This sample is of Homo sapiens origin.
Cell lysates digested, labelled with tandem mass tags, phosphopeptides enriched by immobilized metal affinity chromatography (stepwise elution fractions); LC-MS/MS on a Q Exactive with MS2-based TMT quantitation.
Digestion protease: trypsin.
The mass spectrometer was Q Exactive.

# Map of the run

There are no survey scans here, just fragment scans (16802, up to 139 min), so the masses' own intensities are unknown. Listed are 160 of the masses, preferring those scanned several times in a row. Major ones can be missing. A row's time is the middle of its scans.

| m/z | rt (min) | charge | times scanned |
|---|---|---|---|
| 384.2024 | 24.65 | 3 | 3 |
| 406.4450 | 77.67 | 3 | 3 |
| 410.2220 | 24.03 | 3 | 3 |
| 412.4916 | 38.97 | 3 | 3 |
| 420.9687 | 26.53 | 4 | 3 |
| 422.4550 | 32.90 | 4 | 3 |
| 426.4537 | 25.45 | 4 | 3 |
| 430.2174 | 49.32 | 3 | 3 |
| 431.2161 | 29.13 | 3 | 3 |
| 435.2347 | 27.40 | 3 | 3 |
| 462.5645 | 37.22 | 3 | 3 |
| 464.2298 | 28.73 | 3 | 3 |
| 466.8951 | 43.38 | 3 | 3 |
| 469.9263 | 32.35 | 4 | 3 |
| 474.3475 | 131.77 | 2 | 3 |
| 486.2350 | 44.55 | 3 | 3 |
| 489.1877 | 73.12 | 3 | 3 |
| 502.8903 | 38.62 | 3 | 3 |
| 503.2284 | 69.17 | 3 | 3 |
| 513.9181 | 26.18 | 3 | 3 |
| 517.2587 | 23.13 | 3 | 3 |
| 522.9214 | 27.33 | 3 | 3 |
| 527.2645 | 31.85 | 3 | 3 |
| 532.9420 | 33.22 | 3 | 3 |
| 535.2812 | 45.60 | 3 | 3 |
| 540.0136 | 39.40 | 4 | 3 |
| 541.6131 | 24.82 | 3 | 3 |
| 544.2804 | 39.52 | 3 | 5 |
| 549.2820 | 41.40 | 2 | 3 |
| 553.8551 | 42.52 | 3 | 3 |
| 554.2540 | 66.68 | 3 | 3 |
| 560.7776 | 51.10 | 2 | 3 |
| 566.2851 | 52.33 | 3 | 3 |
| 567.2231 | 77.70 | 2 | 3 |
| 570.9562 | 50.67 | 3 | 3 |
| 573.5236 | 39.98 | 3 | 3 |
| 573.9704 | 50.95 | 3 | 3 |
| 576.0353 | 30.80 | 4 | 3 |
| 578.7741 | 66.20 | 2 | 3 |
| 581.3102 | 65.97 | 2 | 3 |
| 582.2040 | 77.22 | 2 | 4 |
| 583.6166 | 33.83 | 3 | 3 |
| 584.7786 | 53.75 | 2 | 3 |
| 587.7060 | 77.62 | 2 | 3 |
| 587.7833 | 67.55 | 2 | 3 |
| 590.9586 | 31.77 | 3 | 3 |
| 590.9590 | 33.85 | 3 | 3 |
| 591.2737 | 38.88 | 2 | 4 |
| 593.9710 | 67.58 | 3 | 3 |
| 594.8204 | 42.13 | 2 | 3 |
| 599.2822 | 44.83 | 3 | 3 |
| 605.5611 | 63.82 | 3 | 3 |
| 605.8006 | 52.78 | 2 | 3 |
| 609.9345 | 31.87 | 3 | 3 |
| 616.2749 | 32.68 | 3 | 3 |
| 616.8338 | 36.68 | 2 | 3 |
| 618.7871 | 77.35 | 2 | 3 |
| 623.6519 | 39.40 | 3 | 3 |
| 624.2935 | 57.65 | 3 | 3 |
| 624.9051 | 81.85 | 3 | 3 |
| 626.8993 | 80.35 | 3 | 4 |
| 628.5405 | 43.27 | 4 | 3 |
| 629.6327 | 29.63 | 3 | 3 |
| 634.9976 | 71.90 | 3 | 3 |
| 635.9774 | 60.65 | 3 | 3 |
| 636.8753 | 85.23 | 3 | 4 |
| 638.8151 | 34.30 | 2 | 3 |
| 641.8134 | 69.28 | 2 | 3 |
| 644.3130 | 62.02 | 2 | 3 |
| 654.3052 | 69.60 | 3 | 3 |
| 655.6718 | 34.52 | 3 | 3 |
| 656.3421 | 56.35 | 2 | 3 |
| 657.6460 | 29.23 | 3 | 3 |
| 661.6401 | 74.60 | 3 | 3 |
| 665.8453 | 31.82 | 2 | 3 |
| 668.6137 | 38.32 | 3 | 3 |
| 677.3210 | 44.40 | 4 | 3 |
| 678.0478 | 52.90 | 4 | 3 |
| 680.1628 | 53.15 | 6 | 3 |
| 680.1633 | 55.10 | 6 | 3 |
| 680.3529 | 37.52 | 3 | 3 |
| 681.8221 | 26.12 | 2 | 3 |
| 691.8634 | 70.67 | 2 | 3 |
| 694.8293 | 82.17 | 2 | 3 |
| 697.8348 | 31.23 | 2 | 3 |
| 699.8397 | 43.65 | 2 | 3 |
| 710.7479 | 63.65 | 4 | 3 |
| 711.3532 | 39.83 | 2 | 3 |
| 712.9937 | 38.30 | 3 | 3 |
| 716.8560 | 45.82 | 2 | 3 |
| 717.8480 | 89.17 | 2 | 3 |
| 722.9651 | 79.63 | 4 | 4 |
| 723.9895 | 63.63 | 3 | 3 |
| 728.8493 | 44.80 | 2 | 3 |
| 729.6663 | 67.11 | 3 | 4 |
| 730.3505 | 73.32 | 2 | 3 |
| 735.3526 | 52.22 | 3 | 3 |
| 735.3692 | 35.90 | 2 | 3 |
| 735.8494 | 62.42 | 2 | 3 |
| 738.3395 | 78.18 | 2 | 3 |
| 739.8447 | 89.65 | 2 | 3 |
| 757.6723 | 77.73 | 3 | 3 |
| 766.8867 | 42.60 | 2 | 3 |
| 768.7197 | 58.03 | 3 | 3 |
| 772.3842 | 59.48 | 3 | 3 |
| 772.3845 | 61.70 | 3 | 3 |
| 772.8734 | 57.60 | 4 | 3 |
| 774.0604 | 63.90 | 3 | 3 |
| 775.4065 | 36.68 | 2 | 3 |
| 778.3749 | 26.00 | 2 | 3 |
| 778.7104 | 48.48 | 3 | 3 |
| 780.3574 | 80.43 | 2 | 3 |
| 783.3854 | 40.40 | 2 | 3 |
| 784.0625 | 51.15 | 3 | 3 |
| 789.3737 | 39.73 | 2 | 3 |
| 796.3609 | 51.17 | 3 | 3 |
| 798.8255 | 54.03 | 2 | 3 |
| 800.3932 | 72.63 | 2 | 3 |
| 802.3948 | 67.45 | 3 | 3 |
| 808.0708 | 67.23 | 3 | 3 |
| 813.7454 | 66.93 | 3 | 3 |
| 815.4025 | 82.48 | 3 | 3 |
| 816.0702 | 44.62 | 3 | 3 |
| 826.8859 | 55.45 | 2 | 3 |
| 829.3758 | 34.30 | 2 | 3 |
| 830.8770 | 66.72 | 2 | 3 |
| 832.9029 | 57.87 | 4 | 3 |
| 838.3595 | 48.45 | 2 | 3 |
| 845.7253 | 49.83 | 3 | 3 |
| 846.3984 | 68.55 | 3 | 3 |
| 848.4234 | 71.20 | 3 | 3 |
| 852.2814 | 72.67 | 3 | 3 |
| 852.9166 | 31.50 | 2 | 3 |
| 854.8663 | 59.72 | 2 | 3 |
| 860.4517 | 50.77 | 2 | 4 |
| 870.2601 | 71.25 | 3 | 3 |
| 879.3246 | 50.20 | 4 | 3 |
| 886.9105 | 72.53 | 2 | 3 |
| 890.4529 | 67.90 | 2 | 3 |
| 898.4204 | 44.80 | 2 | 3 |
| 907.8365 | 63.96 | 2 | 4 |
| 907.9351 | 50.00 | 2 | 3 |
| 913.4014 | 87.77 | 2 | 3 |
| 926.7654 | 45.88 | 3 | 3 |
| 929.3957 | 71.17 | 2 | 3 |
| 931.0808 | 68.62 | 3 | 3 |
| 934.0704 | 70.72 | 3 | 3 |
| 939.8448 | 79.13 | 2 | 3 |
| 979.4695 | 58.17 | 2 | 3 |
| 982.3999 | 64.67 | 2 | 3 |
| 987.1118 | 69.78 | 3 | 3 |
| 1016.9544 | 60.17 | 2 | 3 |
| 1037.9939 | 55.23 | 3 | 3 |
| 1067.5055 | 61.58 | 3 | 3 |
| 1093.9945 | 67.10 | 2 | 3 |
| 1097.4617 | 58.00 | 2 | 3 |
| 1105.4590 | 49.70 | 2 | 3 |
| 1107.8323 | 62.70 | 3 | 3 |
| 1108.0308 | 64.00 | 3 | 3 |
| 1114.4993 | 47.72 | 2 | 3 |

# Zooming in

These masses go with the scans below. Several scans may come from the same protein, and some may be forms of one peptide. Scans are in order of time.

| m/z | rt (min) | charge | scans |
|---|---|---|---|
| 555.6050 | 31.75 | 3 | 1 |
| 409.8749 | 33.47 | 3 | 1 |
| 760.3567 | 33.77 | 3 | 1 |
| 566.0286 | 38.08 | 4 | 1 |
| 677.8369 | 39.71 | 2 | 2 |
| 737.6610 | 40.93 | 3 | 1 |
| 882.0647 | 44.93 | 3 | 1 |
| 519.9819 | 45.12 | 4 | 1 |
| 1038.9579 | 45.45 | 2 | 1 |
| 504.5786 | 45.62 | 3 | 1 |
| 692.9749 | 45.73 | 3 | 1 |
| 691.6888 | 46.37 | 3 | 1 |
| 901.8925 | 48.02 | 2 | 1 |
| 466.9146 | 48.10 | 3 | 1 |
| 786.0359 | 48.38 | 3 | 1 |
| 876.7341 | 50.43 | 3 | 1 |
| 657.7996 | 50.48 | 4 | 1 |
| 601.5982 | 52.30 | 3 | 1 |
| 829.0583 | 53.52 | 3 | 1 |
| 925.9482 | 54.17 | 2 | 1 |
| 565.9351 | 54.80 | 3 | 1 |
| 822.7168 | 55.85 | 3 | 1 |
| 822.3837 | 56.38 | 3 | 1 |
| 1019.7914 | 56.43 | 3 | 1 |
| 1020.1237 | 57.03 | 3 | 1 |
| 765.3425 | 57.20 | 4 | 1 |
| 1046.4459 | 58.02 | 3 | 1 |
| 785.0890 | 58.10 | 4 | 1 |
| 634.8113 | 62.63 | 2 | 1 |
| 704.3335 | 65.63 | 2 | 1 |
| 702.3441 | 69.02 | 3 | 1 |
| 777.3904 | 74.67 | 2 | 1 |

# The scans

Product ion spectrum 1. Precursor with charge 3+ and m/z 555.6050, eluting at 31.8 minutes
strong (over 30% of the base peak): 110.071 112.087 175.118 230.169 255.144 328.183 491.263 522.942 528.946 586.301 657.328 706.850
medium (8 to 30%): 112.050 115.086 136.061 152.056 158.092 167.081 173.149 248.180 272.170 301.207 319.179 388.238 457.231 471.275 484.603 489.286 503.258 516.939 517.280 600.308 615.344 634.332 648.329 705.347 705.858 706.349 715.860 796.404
Fragment ions: p-H3PO4+++ 522.942; y1 175.118; y7 657.328; b4-H3PO4 586.301; y10++ 491.263; intact tag 230.169; y2-NH3 255.144; imm(R-NH3) 112.087; y6 600.308; y1-NH3 158.092; b2 388.238; b3 517.280; b1 301.207; b12-H3PO4++ 648.329; y5 503.258; a3 489.286; y2 272.170; y8-NH3 796.404
Hits:
#1 [+229.1629]-ASES[+79.9663]PARGPSGSPR, 99%
From: Cytoplasmic dynein 1 light intermediate chain 2 (DYNC1LI2, O43237)

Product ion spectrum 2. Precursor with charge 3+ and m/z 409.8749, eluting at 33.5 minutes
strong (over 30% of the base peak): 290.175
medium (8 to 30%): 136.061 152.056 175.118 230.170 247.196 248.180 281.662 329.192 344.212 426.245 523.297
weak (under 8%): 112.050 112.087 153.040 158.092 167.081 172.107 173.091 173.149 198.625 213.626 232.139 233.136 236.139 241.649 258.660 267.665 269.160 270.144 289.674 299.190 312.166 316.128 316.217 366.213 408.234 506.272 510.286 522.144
Fragment ions: b1 344.212; y4 426.245; y5 523.297; y3 329.192; intact tag 230.170; y1 175.118; y3-NH3 312.166; a1 316.217; b3-H3PO4 510.286; y2 232.139; y4-H2O 408.234; y1-NH3 158.092; imm(R-NH3) 112.087; y5-NH3 506.272; y4++ 213.626
Hits:
#1 [+229.1629]-NPS[+79.9663]PPPPGR, 99%
From: Protein SAAL1 (SAAL1, Q96ER3)

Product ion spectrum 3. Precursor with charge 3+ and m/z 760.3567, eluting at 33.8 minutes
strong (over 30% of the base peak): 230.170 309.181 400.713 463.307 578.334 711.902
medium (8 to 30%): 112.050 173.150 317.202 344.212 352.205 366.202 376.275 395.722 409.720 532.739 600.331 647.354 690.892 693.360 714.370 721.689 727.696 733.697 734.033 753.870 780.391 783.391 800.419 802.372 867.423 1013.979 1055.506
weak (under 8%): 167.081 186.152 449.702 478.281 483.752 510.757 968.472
Fragment ions: b6-H3PO4++ 400.713; y2 463.307; y3 578.334; intact tag 230.170; b4++ 309.181; b5++ 366.202; y1 376.275; b6-H3PO4 800.419; b8-H2O++ 532.739; b5-NH3 714.370; b1 317.202; b4-NH3 600.331; b6++ 449.702
Hits:
#1 [+229.1629]-SSGRNS[+79.9663]PSAASTSSNDSK[+229.1629] as its M+1 isotope, 45%
#2 [+229.1629]-SSGRNSPSAASTSS[+79.9663]N[+0.9840]DSK[+229.1629], 40%
From: Arginine-glutamic acid dipeptide repeats protein (RERE, Q9P2R6)

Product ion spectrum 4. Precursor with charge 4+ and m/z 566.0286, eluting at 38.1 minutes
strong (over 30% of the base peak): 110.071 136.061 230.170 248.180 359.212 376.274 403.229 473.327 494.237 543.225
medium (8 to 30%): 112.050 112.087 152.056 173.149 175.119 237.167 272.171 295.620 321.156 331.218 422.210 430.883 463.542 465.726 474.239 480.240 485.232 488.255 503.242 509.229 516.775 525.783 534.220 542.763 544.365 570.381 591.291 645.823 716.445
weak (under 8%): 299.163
Fragment ions: b8-H3PO4++ 494.237; y2 473.327; intact tag 230.170; b8++ 543.225; imm(H) 110.071; y1 376.274; b1 359.212; b8-H2O++ 534.220; y3 544.365; b2 474.239; imm(R-NH3) 112.087; b9-H3PO4++ 542.763; b7-H3PO4++ 465.726; b6-H3PO4++ 422.210; a1 331.218; y2++ 237.167; y5 716.445; b10-H3PO4++ 591.291
Hits:
#1 [+229.1629]-EDGRSS[+79.9663]SGPPHETAAPK[+229.1629], 50%
#2 [+229.1629]-EDGRS[+79.9663]SSGPPHETAAPK[+229.1629], 35%
#3 [+229.1629]-EDGRSSS[+79.9663]GPPHETAAPK[+229.1629], 10%
The site of the modification is ambiguous.
From: Nuclear receptor corepressor 2 (NCOR2, Q9Y618)

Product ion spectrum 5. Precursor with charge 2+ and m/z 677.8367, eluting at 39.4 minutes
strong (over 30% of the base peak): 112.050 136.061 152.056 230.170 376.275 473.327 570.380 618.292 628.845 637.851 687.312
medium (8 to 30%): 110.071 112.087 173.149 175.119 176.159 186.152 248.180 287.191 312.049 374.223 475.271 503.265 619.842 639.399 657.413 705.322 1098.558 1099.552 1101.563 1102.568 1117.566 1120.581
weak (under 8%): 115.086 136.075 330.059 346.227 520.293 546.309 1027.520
Fragment ions: intact tag 230.170; p-H3PO4++ 628.845; b4 618.292; y1 376.275; b5-H3PO4 687.312; y3 570.380; y2 473.327; b1 287.191; b3 503.265; a3 475.271; b2 374.223; y4-H3PO4 639.399; a2 346.227
Hits:
#1 [+229.1629]-GSEDS[+79.9663]PPK[+229.1629], 99%
From: Phosphatidylserine synthase 1 (PTDSS1, P48651)

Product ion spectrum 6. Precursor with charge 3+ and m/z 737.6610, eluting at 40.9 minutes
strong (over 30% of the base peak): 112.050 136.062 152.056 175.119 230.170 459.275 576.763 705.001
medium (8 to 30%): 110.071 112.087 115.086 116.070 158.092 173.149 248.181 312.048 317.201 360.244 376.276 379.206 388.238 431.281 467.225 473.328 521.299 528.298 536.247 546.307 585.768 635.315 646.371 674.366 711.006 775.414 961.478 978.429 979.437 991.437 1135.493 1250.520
Fragment ions: y10-H3PO4++ 576.763; y1 175.119; intact tag 230.170; p-H3PO4+++ 705.001; b3 459.275; b1 317.201; b4 546.307; b5 674.366; b2 388.238; imm(R-NH3) 112.087; b8 961.478; y1-NH3 158.092; y5-H3PO4 635.315; b4-H2O 528.298; y4-H3PO4 536.247; y3 467.225; b6 775.414; a5 646.371; a2 360.244; a3 431.281
Hits:
#1 [+229.1629]-SAASQTADGSGC[+57.0215]RVS[+79.9663]YER, 95%
From: Rap guanine nucleotide exchange factor 1 (RAPGEF1, Q13905)

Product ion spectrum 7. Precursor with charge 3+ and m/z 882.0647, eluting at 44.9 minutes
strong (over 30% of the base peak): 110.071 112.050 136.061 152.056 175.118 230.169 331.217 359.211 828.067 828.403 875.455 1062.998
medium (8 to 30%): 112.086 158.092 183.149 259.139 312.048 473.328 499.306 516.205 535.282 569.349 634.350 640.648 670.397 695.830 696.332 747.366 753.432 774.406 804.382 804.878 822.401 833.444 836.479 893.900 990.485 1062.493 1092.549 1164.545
Fragment ions: b1 359.211; intact tag 230.169; y9-H3PO4 875.455; a1 331.217; imm(H) 110.071; y1 175.118; b4 670.397; y10-H3PO4 990.485; y13-H3PO4++ 13C 696.332; y2-NH3 259.139; y6 634.350; b3 569.349; b5-CH4SO 753.432; imm(R-NH3) 112.086; y5 535.282; b8-CH4SO 1092.549; y1-NH3 158.092; y13-H3PO4++ 695.830; y8-H3PO4 774.406; int(DRED) 516.205
Hits:
#1 [+229.1629]-EPLTM[+15.9949]HSDREDDTAS[+79.9663]VSTATR, 90%
#2 [+229.1629]-EPLTM[+15.9949]HSDREDDT[+79.9663]ASVSTATR, 10%
The site of the modification is ambiguous.
From: Kin of IRRE-like protein 1 (KIRREL1, Q96J84)

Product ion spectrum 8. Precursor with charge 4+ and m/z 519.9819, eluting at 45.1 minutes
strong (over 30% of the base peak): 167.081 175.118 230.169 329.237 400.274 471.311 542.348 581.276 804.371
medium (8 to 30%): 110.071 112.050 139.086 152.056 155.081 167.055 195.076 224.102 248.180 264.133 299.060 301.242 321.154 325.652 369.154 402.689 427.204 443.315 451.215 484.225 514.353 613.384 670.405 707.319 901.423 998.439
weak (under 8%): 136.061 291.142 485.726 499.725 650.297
Fragment ions: b3 471.311; b4 542.348; b2 400.274; y8-H3PO4 804.371; y1 175.118; intact tag 230.169; y5 581.276; b1 329.237; y6-H3PO4++ 325.652; b5 613.384; y7-H3PO4 707.319; a1 301.242; y9-H3PO4++ 451.215; y8-H3PO4++ 402.689; b6 670.405; y4 484.225; a3 443.315; imm(H) 110.071; y9-H3PO4 901.423; a4 514.353; int(GP) 155.081; y3 427.204; y5++ 291.142; y6-H3PO4 650.297
Hits:
#1 [+229.1629]-VAAAAGSGPS[+79.9663]PPGS[+79.9663]PGHDR, 90%
#2 [+229.1629]-VAAAAGS[+79.9663]GPSPPGS[+79.9663]PGHDR, 10%
The site of the modification is ambiguous.
From: Phosphatidylinositol 4-kinase type 2-alpha (PI4K2A, Q9BTU6)

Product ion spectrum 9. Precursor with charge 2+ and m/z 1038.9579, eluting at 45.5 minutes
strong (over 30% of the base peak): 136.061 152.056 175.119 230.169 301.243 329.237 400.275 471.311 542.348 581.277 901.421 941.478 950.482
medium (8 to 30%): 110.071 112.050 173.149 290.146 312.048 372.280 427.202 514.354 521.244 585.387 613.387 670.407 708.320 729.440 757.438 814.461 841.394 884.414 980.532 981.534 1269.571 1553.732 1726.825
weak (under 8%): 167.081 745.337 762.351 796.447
Same neutral mass as scan 8, at another charge and at about the same time. Shared peaks include scan 8's b2, b3, b4, b5, b6, y1, y3 and y5.
Fragment ions: intact tag 230.169; y5 581.277; b3 471.311; b1 329.237; b2 400.275; b4 542.348; y9-H3PO4 901.421; a1 301.243; y1 175.119; b5 613.387; b7 757.438; b8 814.461; imm(H) 110.071; b10-H3PO4 13C 981.534; b10-H3PO4 980.532; b6 670.407; y3 427.202; a4 514.354; a2 372.280; y2 290.146; a7 729.440; a5 585.387; b8-H2O 796.447
Hits:
#1 [+229.1629]-VAAAAGSGPS[+79.9663]PPGS[+79.9663]PGHDR, 99%
From: Phosphatidylinositol 4-kinase type 2-alpha (PI4K2A, Q9BTU6)

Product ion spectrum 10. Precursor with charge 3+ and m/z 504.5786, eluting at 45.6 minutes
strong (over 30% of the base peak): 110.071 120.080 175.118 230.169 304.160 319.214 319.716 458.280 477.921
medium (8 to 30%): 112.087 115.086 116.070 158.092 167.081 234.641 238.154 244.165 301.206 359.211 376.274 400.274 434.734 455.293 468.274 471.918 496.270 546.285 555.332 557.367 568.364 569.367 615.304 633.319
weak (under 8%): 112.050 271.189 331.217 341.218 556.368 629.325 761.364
Fragment ions: y1 175.118; intact tag 230.169; imm(F) 120.080; imm(H) 110.071; y2 304.160; b2 496.270; b1 359.211; p-H3PO4+++ 471.918; imm(R-NH3) 112.087; y5-H3PO4 615.304; y1-NH3 158.092; b5-H3PO4++ 434.734; y4 546.285; a2 468.274; a1 331.217
Hits:
#1 [+229.1629]-EHFRS[+79.9663]LEER, 99%
From: Pleckstrin homology-like domain family B member 2 (PHLDB2, Q86SQ0)

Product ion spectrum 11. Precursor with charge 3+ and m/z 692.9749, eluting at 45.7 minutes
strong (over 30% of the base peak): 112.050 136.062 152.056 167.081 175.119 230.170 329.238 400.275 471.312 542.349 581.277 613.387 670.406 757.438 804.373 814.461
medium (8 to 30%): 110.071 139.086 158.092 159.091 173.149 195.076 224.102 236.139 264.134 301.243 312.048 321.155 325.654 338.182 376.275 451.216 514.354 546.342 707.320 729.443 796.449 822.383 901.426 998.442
The same neutral mass as scan 9, in a different charge state and at about the same time. The peaks in common include that scan's b3, b4, b5, b6, b7, b8, y1 and y5.
Fragment ions: b4 542.349; y8-H3PO4 804.373; intact tag 230.170; y5 581.277; b3 471.312; y1 175.119; b5 613.387; b6 670.406; b1 329.238; b2 400.275; b8 814.461; b7 757.438; y7-H3PO4 707.320; imm(H) 110.071; a7 729.443; b8-H2O 796.449; y9-H3PO4++ 451.216; y6-H3PO4++ 325.654; a1 301.243; y9-H3PO4 901.426; a4 514.354; y1-NH3 158.092
Hits:
#1 [+229.1629]-VAAAAGSGPS[+79.9663]PPGS[+79.9663]PGHDR, 99%
From: Phosphatidylinositol 4-kinase type 2-alpha (PI4K2A, Q9BTU6)

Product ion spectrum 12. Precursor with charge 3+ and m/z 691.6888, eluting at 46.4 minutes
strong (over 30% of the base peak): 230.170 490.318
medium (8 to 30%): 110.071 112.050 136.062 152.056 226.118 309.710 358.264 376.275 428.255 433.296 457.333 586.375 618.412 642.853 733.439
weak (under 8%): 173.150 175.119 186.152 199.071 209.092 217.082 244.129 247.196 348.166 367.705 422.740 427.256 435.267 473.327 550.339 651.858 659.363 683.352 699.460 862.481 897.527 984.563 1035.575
Fragment ions: intact tag 230.170; imm(H) 110.071; y1-H2O 358.264; y1 376.275; y6 897.527; b6-H3PO4 862.481; y7 984.563
Hits:
#1 [+229.1629]-VFS[+79.9663]SMVESELHAAK[+229.1629], 35%
#2 [+229.1629]-VFSS[+79.9663]MVESELHAAK[+229.1629], 30%
#3 [+229.1629]-S[+79.9663]SSSSSGGGLLPYPRRR, 10%
From: Activating signal cointegrator 1 complex subunit 3 (ASCC3, Q8N3C0), if the peptide is right

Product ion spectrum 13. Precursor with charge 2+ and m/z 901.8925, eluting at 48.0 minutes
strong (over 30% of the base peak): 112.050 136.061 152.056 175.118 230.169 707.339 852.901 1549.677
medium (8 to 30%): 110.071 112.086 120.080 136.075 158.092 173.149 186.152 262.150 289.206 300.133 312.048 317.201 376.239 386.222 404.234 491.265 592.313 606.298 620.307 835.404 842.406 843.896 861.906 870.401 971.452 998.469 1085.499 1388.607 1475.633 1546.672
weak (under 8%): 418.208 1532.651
Fragment ions: intact tag 230.169; p-H3PO4++ 852.901; y1 175.118; b5 707.339; b1 317.201; b6 870.401; y1-NH3 158.092; b4 620.307; y9-H3PO4 1085.499; a6 842.406; y5-H3PO4 606.298; imm(R-NH3) 112.086; a4 592.313; b7 971.452; imm(F) 120.080; a2 376.239; a1 289.206; y12-H3PO4 1388.607; y7-H3PO4 835.404; y8-H3PO4 998.469; b2-H2O 386.222; b3 491.265; y2 262.150; b2 404.234; imm(Y) 136.075; y7-H3PO4++ 418.208
Hits:
#1 [+229.1629]-SSSESYTQS[+79.9663]FQSR, 85%
#2 [+229.1629]-SSSESYTQSFQS[+79.9663]R, 15%
The site of the modification is ambiguous.
From: Phosphatidylinositol 4-kinase type 2-alpha (PI4K2A, Q9BTU6)

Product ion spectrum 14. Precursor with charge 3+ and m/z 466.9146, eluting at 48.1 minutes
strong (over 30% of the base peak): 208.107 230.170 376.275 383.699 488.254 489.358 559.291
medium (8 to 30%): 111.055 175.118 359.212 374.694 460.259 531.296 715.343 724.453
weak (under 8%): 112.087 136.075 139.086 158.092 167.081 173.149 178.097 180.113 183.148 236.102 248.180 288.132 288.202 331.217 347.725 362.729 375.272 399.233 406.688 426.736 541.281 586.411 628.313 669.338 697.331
Fragment ions: y1 376.275; b2 488.254; y2 489.358; b3 559.291; intact tag 230.170; b1 359.212; a3 531.296; a2 460.259; b5-H3PO4 715.343; a1 331.217; b3-H2O 541.281; b4-H2O 628.313; y3 586.411
Hits:
#1 [+229.1629]-EEASS[+79.9663]PLK[+229.1629], 80%
#2 [+229.1629]-EEAS[+79.9663]SPLK[+229.1629], 15%
The site of the modification is ambiguous.
From: Arginine-glutamic acid dipeptide repeats protein (RERE, Q9P2R6)

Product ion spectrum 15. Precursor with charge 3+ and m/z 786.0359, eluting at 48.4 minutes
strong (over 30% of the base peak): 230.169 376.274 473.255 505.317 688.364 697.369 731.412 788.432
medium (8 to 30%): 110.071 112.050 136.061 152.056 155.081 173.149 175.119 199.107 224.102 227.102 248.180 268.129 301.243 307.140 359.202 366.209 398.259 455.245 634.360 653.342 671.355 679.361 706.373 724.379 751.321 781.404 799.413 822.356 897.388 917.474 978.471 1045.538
Fragment ions: intact tag 230.169; y5 788.432; y1 376.274; b3-H3PO4 473.255; y2 505.317; y4 731.412; y3 634.360; b5-H2O 751.321; b7 897.388; int(GP) 155.081; y6 917.474; b6-H2O 822.356; b7-H3PO4 799.413; y8 1045.538; y4++ 366.209; b5-H3PO4 671.355; int(PT) 199.107; int(PE) 227.102
Hits:
#1 [+229.1629]-SSS[+79.9663]PTAGPSTEGAEGPEEK[+229.1629], 75%
#2 [+229.1629]-SS[+79.9663]SPTAGPSTEGAEGPEEK[+229.1629], 20%
The site of the modification is ambiguous.
From: Lysine-specific demethylase 2B (KDM2B, Q8NHM5)

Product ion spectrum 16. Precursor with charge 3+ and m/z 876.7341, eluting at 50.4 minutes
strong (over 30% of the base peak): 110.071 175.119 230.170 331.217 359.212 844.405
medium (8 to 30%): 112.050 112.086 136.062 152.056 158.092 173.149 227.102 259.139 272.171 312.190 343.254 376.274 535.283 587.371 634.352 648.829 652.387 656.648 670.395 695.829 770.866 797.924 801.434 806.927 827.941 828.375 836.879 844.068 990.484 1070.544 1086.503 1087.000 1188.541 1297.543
Against scan 7, the neutral mass is about 15.99 Da lighter. Shared peaks include that scan's b1, b4, y1, y5 and y6.
Fragment ions: intact tag 230.170; b1 359.212; a1 331.217; y1 175.119; imm(H) 110.071; p-H3PO4+++ 13C 844.405; b12++ 828.375; y20-H3PO4++ 13C 1087.000; b5 801.434; y1-NH3 158.092; p-H3PO4+++ 844.068; y10-H3PO4 990.484; b4 670.395; y20-H3PO4++ 1086.503; y13-H3PO4++ 695.829; int(PLT) 312.190; imm(R-NH3) 112.086; y2-NH3 259.139; b9++ 648.829; y5 535.283; b11++ 770.866; y6 634.352; b4-H2O 652.387
Hits:
#1 [+229.1629]-EPLTMHSDREDDTAS[+79.9663]VSTATR, 55%
#2 [+229.1629]-EPLTMHSDREDDT[+79.9663]ASVSTATR, 40%
The site of the modification is ambiguous.
From: Kin of IRRE-like protein 1 (KIRREL1, Q96J84)

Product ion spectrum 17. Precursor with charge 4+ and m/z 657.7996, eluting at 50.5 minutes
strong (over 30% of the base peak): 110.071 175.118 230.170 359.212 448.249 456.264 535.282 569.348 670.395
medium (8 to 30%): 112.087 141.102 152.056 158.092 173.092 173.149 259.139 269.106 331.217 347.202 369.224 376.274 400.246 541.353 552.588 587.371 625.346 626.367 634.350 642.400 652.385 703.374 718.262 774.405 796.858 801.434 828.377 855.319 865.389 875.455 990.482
Relative to scan 7, the neutral mass is about 16.00 Da lighter. Shared peaks include that scan's b1, b3, b4, y1, y5 and y6.
Fragment ions: imm(H) 110.071; b1 359.212; y5 535.282; intact tag 230.170; b3 569.348; b4 670.395; y1 175.118; b2 456.264; y4 448.249; b12++ 828.377; a1 331.217; b4-H2O 652.385; y15-H3PO4++ 796.858; b5 801.434; y1-NH3 158.092; y7-H3PO4 703.374; a3 541.353; y2-NH3 259.139; y9-H3PO4 875.455; y16-H3PO4++ 865.389; y3 347.202; y6 634.350; y8-H3PO4 774.405; b12+++ 552.588; a4 642.400; int(TA) 173.092; y10-H3PO4 990.482; int(MH) 269.106; imm(R-NH3) 112.087
Hits:
#1 [+229.1629]-EPLTMHSDREDDTAS[+79.9663]VSTATR, 99%
From: Kin of IRRE-like protein 1 (KIRREL1, Q96J84)

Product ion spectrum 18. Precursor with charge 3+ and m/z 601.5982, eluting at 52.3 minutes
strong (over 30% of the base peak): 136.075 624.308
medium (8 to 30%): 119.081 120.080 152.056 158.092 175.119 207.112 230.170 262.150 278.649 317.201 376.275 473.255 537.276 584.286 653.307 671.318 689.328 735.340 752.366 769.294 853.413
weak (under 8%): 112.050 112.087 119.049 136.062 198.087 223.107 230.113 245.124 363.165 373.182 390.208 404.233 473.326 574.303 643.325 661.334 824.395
Same neutral mass as scan 13, in a different charge state, but 4 min later. A modification may sit on another residue here, which would move the fragments between the two sites. The peaks in common include scan 13's b1, b2, y1 and y2.
Fragment ions: imm(Y) 136.075; y5 624.308; intact tag 230.170; b5-H3PO4 689.328; y6 752.366; imm(F) 120.080; y4 537.276; y7 853.413; y1 175.119; b5-H2O 769.294; y6-NH3 735.340; b3-H3PO4 473.255; b1 317.201; y2 262.150; y1-NH3 158.092; y3 390.208; y3-NH3 373.182; int(TQ) 230.113; b2 404.233; imm(R-NH3) 112.087; int(QSF) 363.165; y2-NH3 245.124
Hits:
#1 [+229.1629]-SSS[+79.9663]ESYTQSFQSR, 85%
#2 [+229.1629]-SSSES[+79.9663]YTQSFQSR, 10%
The site of the modification is ambiguous.
From: Phosphatidylinositol 4-kinase type 2-alpha (PI4K2A, Q9BTU6)

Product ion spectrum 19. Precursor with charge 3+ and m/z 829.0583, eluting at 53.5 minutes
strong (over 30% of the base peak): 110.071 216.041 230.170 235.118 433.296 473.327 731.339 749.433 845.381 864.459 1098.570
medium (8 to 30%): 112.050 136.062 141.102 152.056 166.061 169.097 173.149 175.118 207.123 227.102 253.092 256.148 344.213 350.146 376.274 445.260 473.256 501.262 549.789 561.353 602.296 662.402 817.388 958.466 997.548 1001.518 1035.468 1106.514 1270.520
Fragment ions: intact tag 230.170; b5 845.381; int(PH) 235.118; imm(H) 110.071; y6 864.459; y5 749.433; y2 433.296; b4 731.339; imm(Y(ph)) 216.041; y8 1098.570; b3 602.296; b6 958.466; int(HD) 253.092; y7++ 501.262; y1 376.274; int(PH-CO) 207.123; y3 561.353; y4 662.402; b2 473.256; b8-H2O 1270.520; b1 344.213; y8++ 549.789; int(PHD) 350.146; a2 445.260; a5 817.388; y7 1001.518
Hits:
#1 [+229.1629]-NEEENIY[+79.9663]SVPHDSTQGK[+229.1629], 70%
#2 [+229.1629]-NEEENIYS[+79.9663]VPHDSTQGK[+229.1629], 30%
The site of the modification is ambiguous.
From: Rho GTPase-activating protein 35 (ARHGAP35, Q9NRY4)

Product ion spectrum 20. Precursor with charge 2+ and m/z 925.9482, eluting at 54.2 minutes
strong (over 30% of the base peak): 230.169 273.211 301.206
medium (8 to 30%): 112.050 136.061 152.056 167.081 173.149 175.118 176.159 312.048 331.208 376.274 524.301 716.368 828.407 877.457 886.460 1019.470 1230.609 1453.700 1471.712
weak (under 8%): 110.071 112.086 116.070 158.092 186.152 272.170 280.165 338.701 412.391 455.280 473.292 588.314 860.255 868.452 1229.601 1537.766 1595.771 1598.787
Fragment ions: intact tag 230.169; a1 273.211; b1 301.206; y1 175.118; b4-H3PO4 524.301; y8 716.368; y3 331.208; y11 1019.470; y13 1229.601; b3 455.280; y1-NH3 158.092; imm(R-NH3) 112.086; y6 588.314
Hits:
#1 [+229.1629]-APGS[+79.9663]PLSSEGAAGEGVR, 99%
From: CapZ-interacting protein (RCSD1, Q6JBY9)

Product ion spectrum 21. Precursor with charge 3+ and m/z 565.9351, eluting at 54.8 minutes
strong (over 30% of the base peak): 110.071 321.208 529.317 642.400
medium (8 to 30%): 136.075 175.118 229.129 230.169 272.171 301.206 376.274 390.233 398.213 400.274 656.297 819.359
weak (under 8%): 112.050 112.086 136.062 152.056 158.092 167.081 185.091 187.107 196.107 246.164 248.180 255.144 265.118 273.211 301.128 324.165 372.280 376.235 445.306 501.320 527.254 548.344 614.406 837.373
Fragment ions: imm(H) 110.071; b3 529.317; b4 642.400; y2 272.171; y1 175.118; intact tag 230.169; imm(Y) 136.075; b2 400.274; b1 301.206; y7-H3PO4 819.359; y6-H3PO4 656.297; b5++ 390.233; y4-H3PO4 398.213; a3 501.320; y5-H3PO4 527.254; y2-NH3 255.144; y1-NH3 158.092; a4 614.406; imm(R-NH3) 112.086; a1 273.211; a2 372.280; int(HY) 301.128
Hits:
#1 [+229.1629]-AVELHYEEGS[+79.9663]PR, 99%
From: Phospholipid transfer protein C2CD2L (C2CD2L, O14523)

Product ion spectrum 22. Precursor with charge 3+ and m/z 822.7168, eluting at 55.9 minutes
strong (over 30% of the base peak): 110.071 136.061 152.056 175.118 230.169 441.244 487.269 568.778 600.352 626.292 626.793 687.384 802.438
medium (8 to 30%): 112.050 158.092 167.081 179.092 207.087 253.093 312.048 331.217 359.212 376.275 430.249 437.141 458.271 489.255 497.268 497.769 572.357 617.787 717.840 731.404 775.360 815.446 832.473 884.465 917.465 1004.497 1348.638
Fragment ions: intact tag 230.169; imm(H) 110.071; b10-H3PO4++ 13C 626.793; y8 802.438; y1 175.118; b4 600.352; b10-H3PO4++ 626.292; b3 487.269; b5 687.384; y4-NH3 441.244; b9-H3PO4++ 568.778; b1 359.212; y4 458.271; a4 572.357; y7 731.404; b6 815.446; b7-H3PO4 884.465; a1 331.217; y1-NH3 158.092; int(HD) 253.093; b2 430.249
Hits:
#1 [+229.1629]-EAGLSQS[+79.9663]HDDLSNATATPSVR as its M+1 isotope, 80%
#2 [+229.1629]-EAGLSQSHDDLS[+79.9663]N[+0.9840]ATATPSVR, 20%
From: Phospholipid transfer protein C2CD2L (C2CD2L, O14523)

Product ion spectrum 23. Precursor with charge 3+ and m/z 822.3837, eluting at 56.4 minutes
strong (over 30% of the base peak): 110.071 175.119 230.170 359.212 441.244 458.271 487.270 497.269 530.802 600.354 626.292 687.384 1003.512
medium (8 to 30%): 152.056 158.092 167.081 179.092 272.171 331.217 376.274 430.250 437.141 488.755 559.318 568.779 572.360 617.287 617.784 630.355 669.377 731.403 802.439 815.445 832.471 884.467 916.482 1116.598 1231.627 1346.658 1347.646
Fragment ions: b10-H3PO4++ 626.292; imm(H) 110.071; y1 175.119; b4 600.354; intact tag 230.170; b3 487.270; b5 687.384; y4-NH3 441.244; y10 1003.512; y4 458.271; b1 359.212; b9-H3PO4++ 568.779; y8 802.439; y9 916.482; y7 731.403; a4 572.360; b6 815.445; b7-H3PO4 884.467; b2 430.250; y11 1116.598; y6 630.355; y12 1231.627; y5 559.318; a1 331.217; y1-NH3 158.092; y13 1346.658; b5-H2O 669.377
Hits:
#1 [+229.1629]-EAGLSQS[+79.9663]HDDLSNATATPSVR, 90%
From: Phospholipid transfer protein C2CD2L (C2CD2L, O14523)

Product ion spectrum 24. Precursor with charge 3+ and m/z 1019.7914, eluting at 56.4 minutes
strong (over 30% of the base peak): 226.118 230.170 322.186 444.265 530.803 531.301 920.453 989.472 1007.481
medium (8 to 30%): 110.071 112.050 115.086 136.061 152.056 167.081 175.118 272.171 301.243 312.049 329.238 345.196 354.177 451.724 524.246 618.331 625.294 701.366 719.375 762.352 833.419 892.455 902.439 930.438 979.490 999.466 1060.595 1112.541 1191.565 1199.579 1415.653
Fragment ions: y2 322.186; intact tag 230.170; int(PQ) 226.118; b2 444.265; b8 1007.481; b7 920.453; b3 531.301; b8-H2O 989.472; y1 175.118; b6 833.419; y8 930.438; b10 1191.565; y11-H3PO4 1199.579; b5 719.375; y13-H3PO4 1415.653; b4 618.331; int(PQQ) 354.177; a8 979.490; y6 762.352; y5 625.294; imm(H) 110.071; b1 329.238; b7-H2O 902.439; y10-H3PO4 1112.541; a1 301.243; b5-H2O 701.366; a7 892.455; y9-H3PO4 999.466; y4 524.246
Hits:
#1 [+229.1629]-VDSSTNSSPSPQQSESLS[+79.9663]PAHTSDFR, 99%
From: B-cell CLL/lymphoma 7 protein family member B (BCL7B, Q9BQE9)

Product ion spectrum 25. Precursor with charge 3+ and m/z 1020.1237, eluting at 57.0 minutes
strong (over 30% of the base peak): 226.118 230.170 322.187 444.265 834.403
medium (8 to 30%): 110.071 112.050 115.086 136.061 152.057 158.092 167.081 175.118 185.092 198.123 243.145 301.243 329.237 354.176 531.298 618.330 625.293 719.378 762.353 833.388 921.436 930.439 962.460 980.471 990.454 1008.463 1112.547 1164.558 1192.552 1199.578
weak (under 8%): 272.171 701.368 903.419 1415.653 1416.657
Relative to scan 24, the neutral mass is about 1.00 Da heavier. The peaks in common include that scan's b3, b4, b5, y1, y2, y5, y6 and y8. Moved by the same mass: scan 24's b6 to 834.403, b7 to 921.436, b8 to 1008.463, b10 to 1192.552.
Fragment ions: y2 322.187; b6 834.403; b2 444.265; int(PQ) 226.118; intact tag 230.170; y8 930.439; b8 1008.463; b7 921.436; y1 175.118; b10 1192.552; b8-H2O 990.454; imm(H) 110.071; y5 625.293; b4 618.330; b5 719.378; a8 980.471; int(PQQ) 354.176; b3 531.298; y6 762.353; y11-H3PO4 1199.578; a10 1164.558; int(SP) 185.092; b1 329.237; y7 833.388; a1 301.243; y1-NH3 158.092; y10-H2O 1112.547; int(PQ-CO) 198.123; int(SP-H2O) 167.081; b7-H2O 903.419; y13-H3PO4 13C 1416.657; y13-H3PO4 1415.653; b5-H2O 701.368
Hits:
#1 [+229.1629]-VDSSTN[+0.9840]SSPSPQQSES[+79.9663]LSPAHTSDFR, 90%
From: B-cell CLL/lymphoma 7 protein family member B (BCL7B, Q9BQE9)

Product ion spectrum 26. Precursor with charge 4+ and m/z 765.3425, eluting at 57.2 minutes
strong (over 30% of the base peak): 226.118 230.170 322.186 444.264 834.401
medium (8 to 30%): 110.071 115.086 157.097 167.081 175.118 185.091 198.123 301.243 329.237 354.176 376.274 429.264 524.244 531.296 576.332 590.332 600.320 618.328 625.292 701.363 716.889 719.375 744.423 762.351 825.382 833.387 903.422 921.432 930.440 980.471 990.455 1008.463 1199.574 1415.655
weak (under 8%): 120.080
The same neutral mass as scan 25, at another charge and at about the same time. Shared peaks include scan 25's b7, b8, y1, y2, y5, y6, y7 and y8.
Fragment ions: y2 322.186; b6 834.401; int(PQ) 226.118; intact tag 230.170; b2 444.264; y8 930.440; y1 175.118; b4 618.328; imm(H) 110.071; y5 625.292; int(SP-CO) 157.097; b3 531.296; b5 719.375; y6 762.351; b8 1008.463; b7 921.432; b1 329.237; int(SP) 185.091; int(SP-H2O) 167.081; b8-H2O 990.455; b7-H2O 903.422; b4-H2O 600.320; int(PQQ) 354.176; a1 301.243; b5-H2O 701.363; y11-H3PO4 1199.574; y7 833.387; a4 590.332; int(PQ-CO) 198.123; y4 524.244; a8 980.471; y13-H3PO4 1415.655; imm(F) 120.080
Hits:
#1 [+229.1629]-VDSSTN[+0.9840]SSPSPQQSES[+79.9663]LSPAHTSDFR, 90%
From: B-cell CLL/lymphoma 7 protein family member B (BCL7B, Q9BQE9)

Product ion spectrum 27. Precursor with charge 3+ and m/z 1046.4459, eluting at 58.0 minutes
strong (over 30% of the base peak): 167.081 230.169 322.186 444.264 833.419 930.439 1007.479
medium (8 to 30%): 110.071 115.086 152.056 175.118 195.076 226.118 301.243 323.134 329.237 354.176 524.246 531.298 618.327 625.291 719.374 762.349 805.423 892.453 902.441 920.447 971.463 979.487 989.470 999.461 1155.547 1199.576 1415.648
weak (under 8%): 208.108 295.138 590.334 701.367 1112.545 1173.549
Relative to scan 24, the neutral mass is about 79.96 Da heavier. The peaks in common include scan 24's b7, b8, y1, y2, y4, y5, y6 and y8.
Fragment ions: y2 322.186; b6 833.419; b2 444.264; intact tag 230.169; y8 930.439; b8 1007.479; b8-H2O 989.470; int(PQ) 226.118; b7 920.447; y1 175.118; imm(H) 110.071; b5 719.374; y5 625.291; y6 762.349; a8 979.487; b1 329.237; b7-H2O 902.441; b4 618.327; y9-H3PO4 999.461; b3 531.298; a6 805.423; y13-H3PO4 1415.648; a1 301.243; a7 892.453; y11-H3PO4 1199.576; int(PQQ) 354.176; y4 524.246; y10-H3PO4 1112.545; b5-H2O 701.367; a4 590.334; b10-H3PO4 1173.549
Hits:
#1 [+229.1629]-VDSSTNSSPS[+79.9663]PQQSESLS[+79.9663]PAHTSDFR, 95%
From: B-cell CLL/lymphoma 7 protein family member B (BCL7B, Q9BQE9)

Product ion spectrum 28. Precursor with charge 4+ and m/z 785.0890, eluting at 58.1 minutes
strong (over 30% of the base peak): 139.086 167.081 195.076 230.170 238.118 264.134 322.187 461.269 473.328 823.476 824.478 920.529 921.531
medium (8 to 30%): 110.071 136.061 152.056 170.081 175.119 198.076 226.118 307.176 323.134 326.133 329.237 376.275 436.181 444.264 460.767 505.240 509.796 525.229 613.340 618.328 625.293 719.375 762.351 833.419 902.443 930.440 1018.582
Fragment ions: y2 322.187; intact tag 230.170; b6 833.419; b2 444.264; imm(H) 110.071; y1 175.119; b4 618.328; y8 930.440; b5 719.375; y5 625.293; b1 329.237; y6 762.351; b7-H2O 902.443
Hits:
#1 [+229.1629]-VDSSTNSSPS[+79.9663]PQQSESLS[+79.9663]PAHTSDFR, 15%
#2 [+229.1629]-VDSSTNSS[+79.9663]PSPQQSESLS[+79.9663]PAHTSDFR, 15%
#3 [+229.1629]-VDSSTNSS[+79.9663]PS[+79.9663]PQQSESLSPAHTSDFR, 10%
#4 [+229.1629]-VDSSTNSSPS[+79.9663]PQQSES[+79.9663]LSPAHTSDFR, 5%
The site of the modification is ambiguous.
From: B-cell CLL/lymphoma 7 protein family member B (BCL7B, Q9BQE9), if the peptide is right

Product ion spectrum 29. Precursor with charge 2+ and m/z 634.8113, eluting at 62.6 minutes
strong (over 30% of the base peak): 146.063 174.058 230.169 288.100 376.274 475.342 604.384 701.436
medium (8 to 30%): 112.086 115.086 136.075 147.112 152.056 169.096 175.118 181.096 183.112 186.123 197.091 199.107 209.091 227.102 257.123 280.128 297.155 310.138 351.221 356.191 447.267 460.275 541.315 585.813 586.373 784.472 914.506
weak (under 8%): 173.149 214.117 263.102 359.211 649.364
Fragment ions: y4 701.436; y1 376.274; y2 475.342; b1 174.058; intact tag 230.169; a1 146.063; y3 604.384; b2 288.100; y5-H3PO4 784.472; int(NV-CO) 186.123; int(PE) 227.102; int(PE-CO) 199.107; y3-H2O 586.373; y4++ 351.221; int(PE-H2O) 209.091; int(NV) 214.117
Hits:
#1 [+42.0106]-MNVT[+79.9663]PEVK[+229.1629], 99%
From: G patch domain-containing protein 4 (GPATCH4, Q5T3I0)

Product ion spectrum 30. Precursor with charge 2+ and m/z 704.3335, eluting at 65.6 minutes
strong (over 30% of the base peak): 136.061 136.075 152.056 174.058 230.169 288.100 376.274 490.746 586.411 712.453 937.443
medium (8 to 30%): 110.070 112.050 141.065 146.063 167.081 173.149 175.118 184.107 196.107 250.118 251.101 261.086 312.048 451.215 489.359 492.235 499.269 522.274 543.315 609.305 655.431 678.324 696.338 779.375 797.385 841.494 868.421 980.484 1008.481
Fragment ions: b7-H3PO4 937.443; intact tag 230.169; imm(Y) 136.075; b4 696.338; b8-H3PO4 1008.481; b5-H2O 779.375; b5 797.385; b2 522.274; b4-H2O 678.324; b3 609.305; b6 868.421
Hits:
#1 [+229.1629]-YESSTAS[+79.9663]ALVA, 99%
From: Small ribosomal subunit protein uS15 (RPS13, P62277)

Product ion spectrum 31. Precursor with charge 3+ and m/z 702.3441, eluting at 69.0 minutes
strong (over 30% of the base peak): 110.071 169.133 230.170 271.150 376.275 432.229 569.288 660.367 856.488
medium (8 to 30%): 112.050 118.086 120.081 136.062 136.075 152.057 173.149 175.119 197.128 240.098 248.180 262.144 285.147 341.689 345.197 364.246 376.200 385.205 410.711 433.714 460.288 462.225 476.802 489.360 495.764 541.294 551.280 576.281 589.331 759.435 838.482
Fragment ions: y8 856.488; b3 569.288; imm(H) 110.071; intact tag 230.170; y6 660.367; b2 432.229; int(PV-CO) 169.133; y1 175.119; b9-H3PO4++ 576.281; a3 541.294; b1 345.197; b6-H3PO4++ 433.714; y4 460.288; b7-H3PO4++ 462.225; b3++ 285.147; b5-H3PO4++ 376.200; y7 759.435; y5 589.331; int(PV) 197.128; b3-H2O 551.280; b4++ 341.689; y8-H2O 838.482
Hits:
#1 [+229.1629]-DSHLS[+79.9663]N[+0.9840]GLDPVAETAIR, 90%
From: Phospholipid transfer protein C2CD2L (C2CD2L, O14523)

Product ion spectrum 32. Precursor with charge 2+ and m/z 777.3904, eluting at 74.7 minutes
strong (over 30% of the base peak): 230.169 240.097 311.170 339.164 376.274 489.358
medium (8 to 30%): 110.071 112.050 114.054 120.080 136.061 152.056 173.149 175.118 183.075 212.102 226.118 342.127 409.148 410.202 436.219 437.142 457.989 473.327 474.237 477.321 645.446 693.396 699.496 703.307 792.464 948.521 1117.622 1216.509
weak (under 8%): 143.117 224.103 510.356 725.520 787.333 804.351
Fragment ions: none made
Hits: no reliable match

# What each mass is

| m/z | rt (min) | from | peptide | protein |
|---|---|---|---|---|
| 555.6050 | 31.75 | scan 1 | [+229.1629]-ASES[+79.9663]PARGPSGSPR | DYNC1LI2 |
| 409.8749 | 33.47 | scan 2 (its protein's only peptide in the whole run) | [+229.1629]-NPS[+79.9663]PPPPGR | SAAL1 (rests on one peptide) |
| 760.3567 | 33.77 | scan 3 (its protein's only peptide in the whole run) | [+229.1629]-SSGRNS[+79.9663]PSAASTSSNDSK[+229.1629] as its M+1 isotope (modification uncertain) | RERE (rests on one peptide) |
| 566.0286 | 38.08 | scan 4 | [+229.1629]-EDGRSS[+79.9663]SGPPHETAAPK[+229.1629] (site uncertain) | NCOR2 |
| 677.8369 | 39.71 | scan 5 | [+229.1629]-GSEDS[+79.9663]PPK[+229.1629] | PTDSS1 |
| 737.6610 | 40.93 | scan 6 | [+229.1629]-SAASQTADGSGC[+57.0215]RVS[+79.9663]YER | RAPGEF1 |
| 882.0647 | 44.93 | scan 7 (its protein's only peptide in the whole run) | [+229.1629]-EPLTM[+15.9949]HSDREDDTAS[+79.9663]VSTATR (site uncertain) | KIRREL1 (rests on one peptide) |
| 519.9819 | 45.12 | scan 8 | [+229.1629]-VAAAAGSGPS[+79.9663]PPGS[+79.9663]PGHDR (site uncertain) | PI4K2A |
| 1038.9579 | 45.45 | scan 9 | [+229.1629]-VAAAAGSGPS[+79.9663]PPGS[+79.9663]PGHDR | PI4K2A |
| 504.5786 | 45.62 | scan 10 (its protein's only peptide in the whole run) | [+229.1629]-EHFRS[+79.9663]LEER | PHLDB2 (rests on one peptide) |
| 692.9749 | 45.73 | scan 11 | [+229.1629]-VAAAAGSGPS[+79.9663]PPGS[+79.9663]PGHDR | PI4K2A |
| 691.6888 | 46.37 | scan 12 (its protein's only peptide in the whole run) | [+229.1629]-VFS[+79.9663]SMVESELHAAK[+229.1629] (only a guess) | ASCC3, if the peptide is right (rests on one peptide) |
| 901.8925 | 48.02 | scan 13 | [+229.1629]-SSSESYTQS[+79.9663]FQSR (site uncertain) | PI4K2A |
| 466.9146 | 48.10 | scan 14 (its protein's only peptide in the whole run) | [+229.1629]-EEASS[+79.9663]PLK[+229.1629] (site uncertain) | RERE (rests on one peptide) |
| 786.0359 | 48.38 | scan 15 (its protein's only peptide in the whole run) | [+229.1629]-SSS[+79.9663]PTAGPSTEGAEGPEEK[+229.1629] (site uncertain) | KDM2B (rests on one peptide) |
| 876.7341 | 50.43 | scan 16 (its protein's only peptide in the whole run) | [+229.1629]-EPLTMHSDREDDTAS[+79.9663]VSTATR (site uncertain) | KIRREL1 (rests on one peptide) |
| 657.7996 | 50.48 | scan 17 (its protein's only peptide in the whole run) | [+229.1629]-EPLTMHSDREDDTAS[+79.9663]VSTATR | KIRREL1 (rests on one peptide) |
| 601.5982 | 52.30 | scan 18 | [+229.1629]-SSS[+79.9663]ESYTQSFQSR (site uncertain) | PI4K2A |
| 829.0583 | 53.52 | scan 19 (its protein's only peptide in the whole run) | [+229.1629]-NEEENIY[+79.9663]SVPHDSTQGK[+229.1629] (site uncertain) | ARHGAP35 (rests on one peptide) |
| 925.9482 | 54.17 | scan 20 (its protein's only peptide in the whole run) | [+229.1629]-APGS[+79.9663]PLSSEGAAGEGVR | RCSD1 (rests on one peptide) |
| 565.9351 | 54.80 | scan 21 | [+229.1629]-AVELHYEEGS[+79.9663]PR | C2CD2L |
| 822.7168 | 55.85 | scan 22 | [+229.1629]-EAGLSQS[+79.9663]HDDLSNATATPSVR as its M+1 isotope (modification uncertain) | C2CD2L |
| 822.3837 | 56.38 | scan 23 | [+229.1629]-EAGLSQS[+79.9663]HDDLSNATATPSVR | C2CD2L |
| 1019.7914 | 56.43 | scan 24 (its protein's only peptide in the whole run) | [+229.1629]-VDSSTNSSPSPQQSESLS[+79.9663]PAHTSDFR | BCL7B (rests on one peptide) |
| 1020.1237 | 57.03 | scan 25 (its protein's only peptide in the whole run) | [+229.1629]-VDSSTN[+0.9840]SSPSPQQSES[+79.9663]LSPAHTSDFR | BCL7B (rests on one peptide) |
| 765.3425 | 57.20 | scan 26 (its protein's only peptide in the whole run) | [+229.1629]-VDSSTN[+0.9840]SSPSPQQSES[+79.9663]LSPAHTSDFR | BCL7B (rests on one peptide) |
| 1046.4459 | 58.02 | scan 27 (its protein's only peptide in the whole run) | [+229.1629]-VDSSTNSSPS[+79.9663]PQQSESLS[+79.9663]PAHTSDFR | BCL7B (rests on one peptide) |
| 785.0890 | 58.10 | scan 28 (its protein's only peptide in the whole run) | [+229.1629]-VDSSTNSSPS[+79.9663]PQQSESLS[+79.9663]PAHTSDFR (only a guess) | BCL7B, if the peptide is right (rests on one peptide) |
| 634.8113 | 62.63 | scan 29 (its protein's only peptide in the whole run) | [+42.0106]-MNVT[+79.9663]PEVK[+229.1629] | GPATCH4 (rests on one peptide) |
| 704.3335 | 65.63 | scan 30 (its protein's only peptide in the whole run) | [+229.1629]-YESSTAS[+79.9663]ALVA | RPS13 (rests on one peptide) |
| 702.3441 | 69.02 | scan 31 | [+229.1629]-DSHLS[+79.9663]N[+0.9840]GLDPVAETAIR | C2CD2L |
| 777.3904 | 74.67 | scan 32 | not assigned | - |

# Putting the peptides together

- Scans 3 and 14: 2 peptides of Arginine-glutamic acid dipeptide repeats protein (RERE, Q9P2R6). These scans cover residues 608-625 and 638-645 of its 1566 residues.
- Scans 8, 9, 11, 13 and 18: 2 peptides of Phosphatidylinositol 4-kinase type 2-alpha (PI4K2A, Q9BTU6). These scans cover residues 38-56 and 460-472 of its 479 residues.
- Scans 21, 22, 23 and 31: 3 peptides of Phospholipid transfer protein C2CD2L (C2CD2L, O14523). These scans cover residues 402-413, 498-514 and 656-676 of its 706 residues.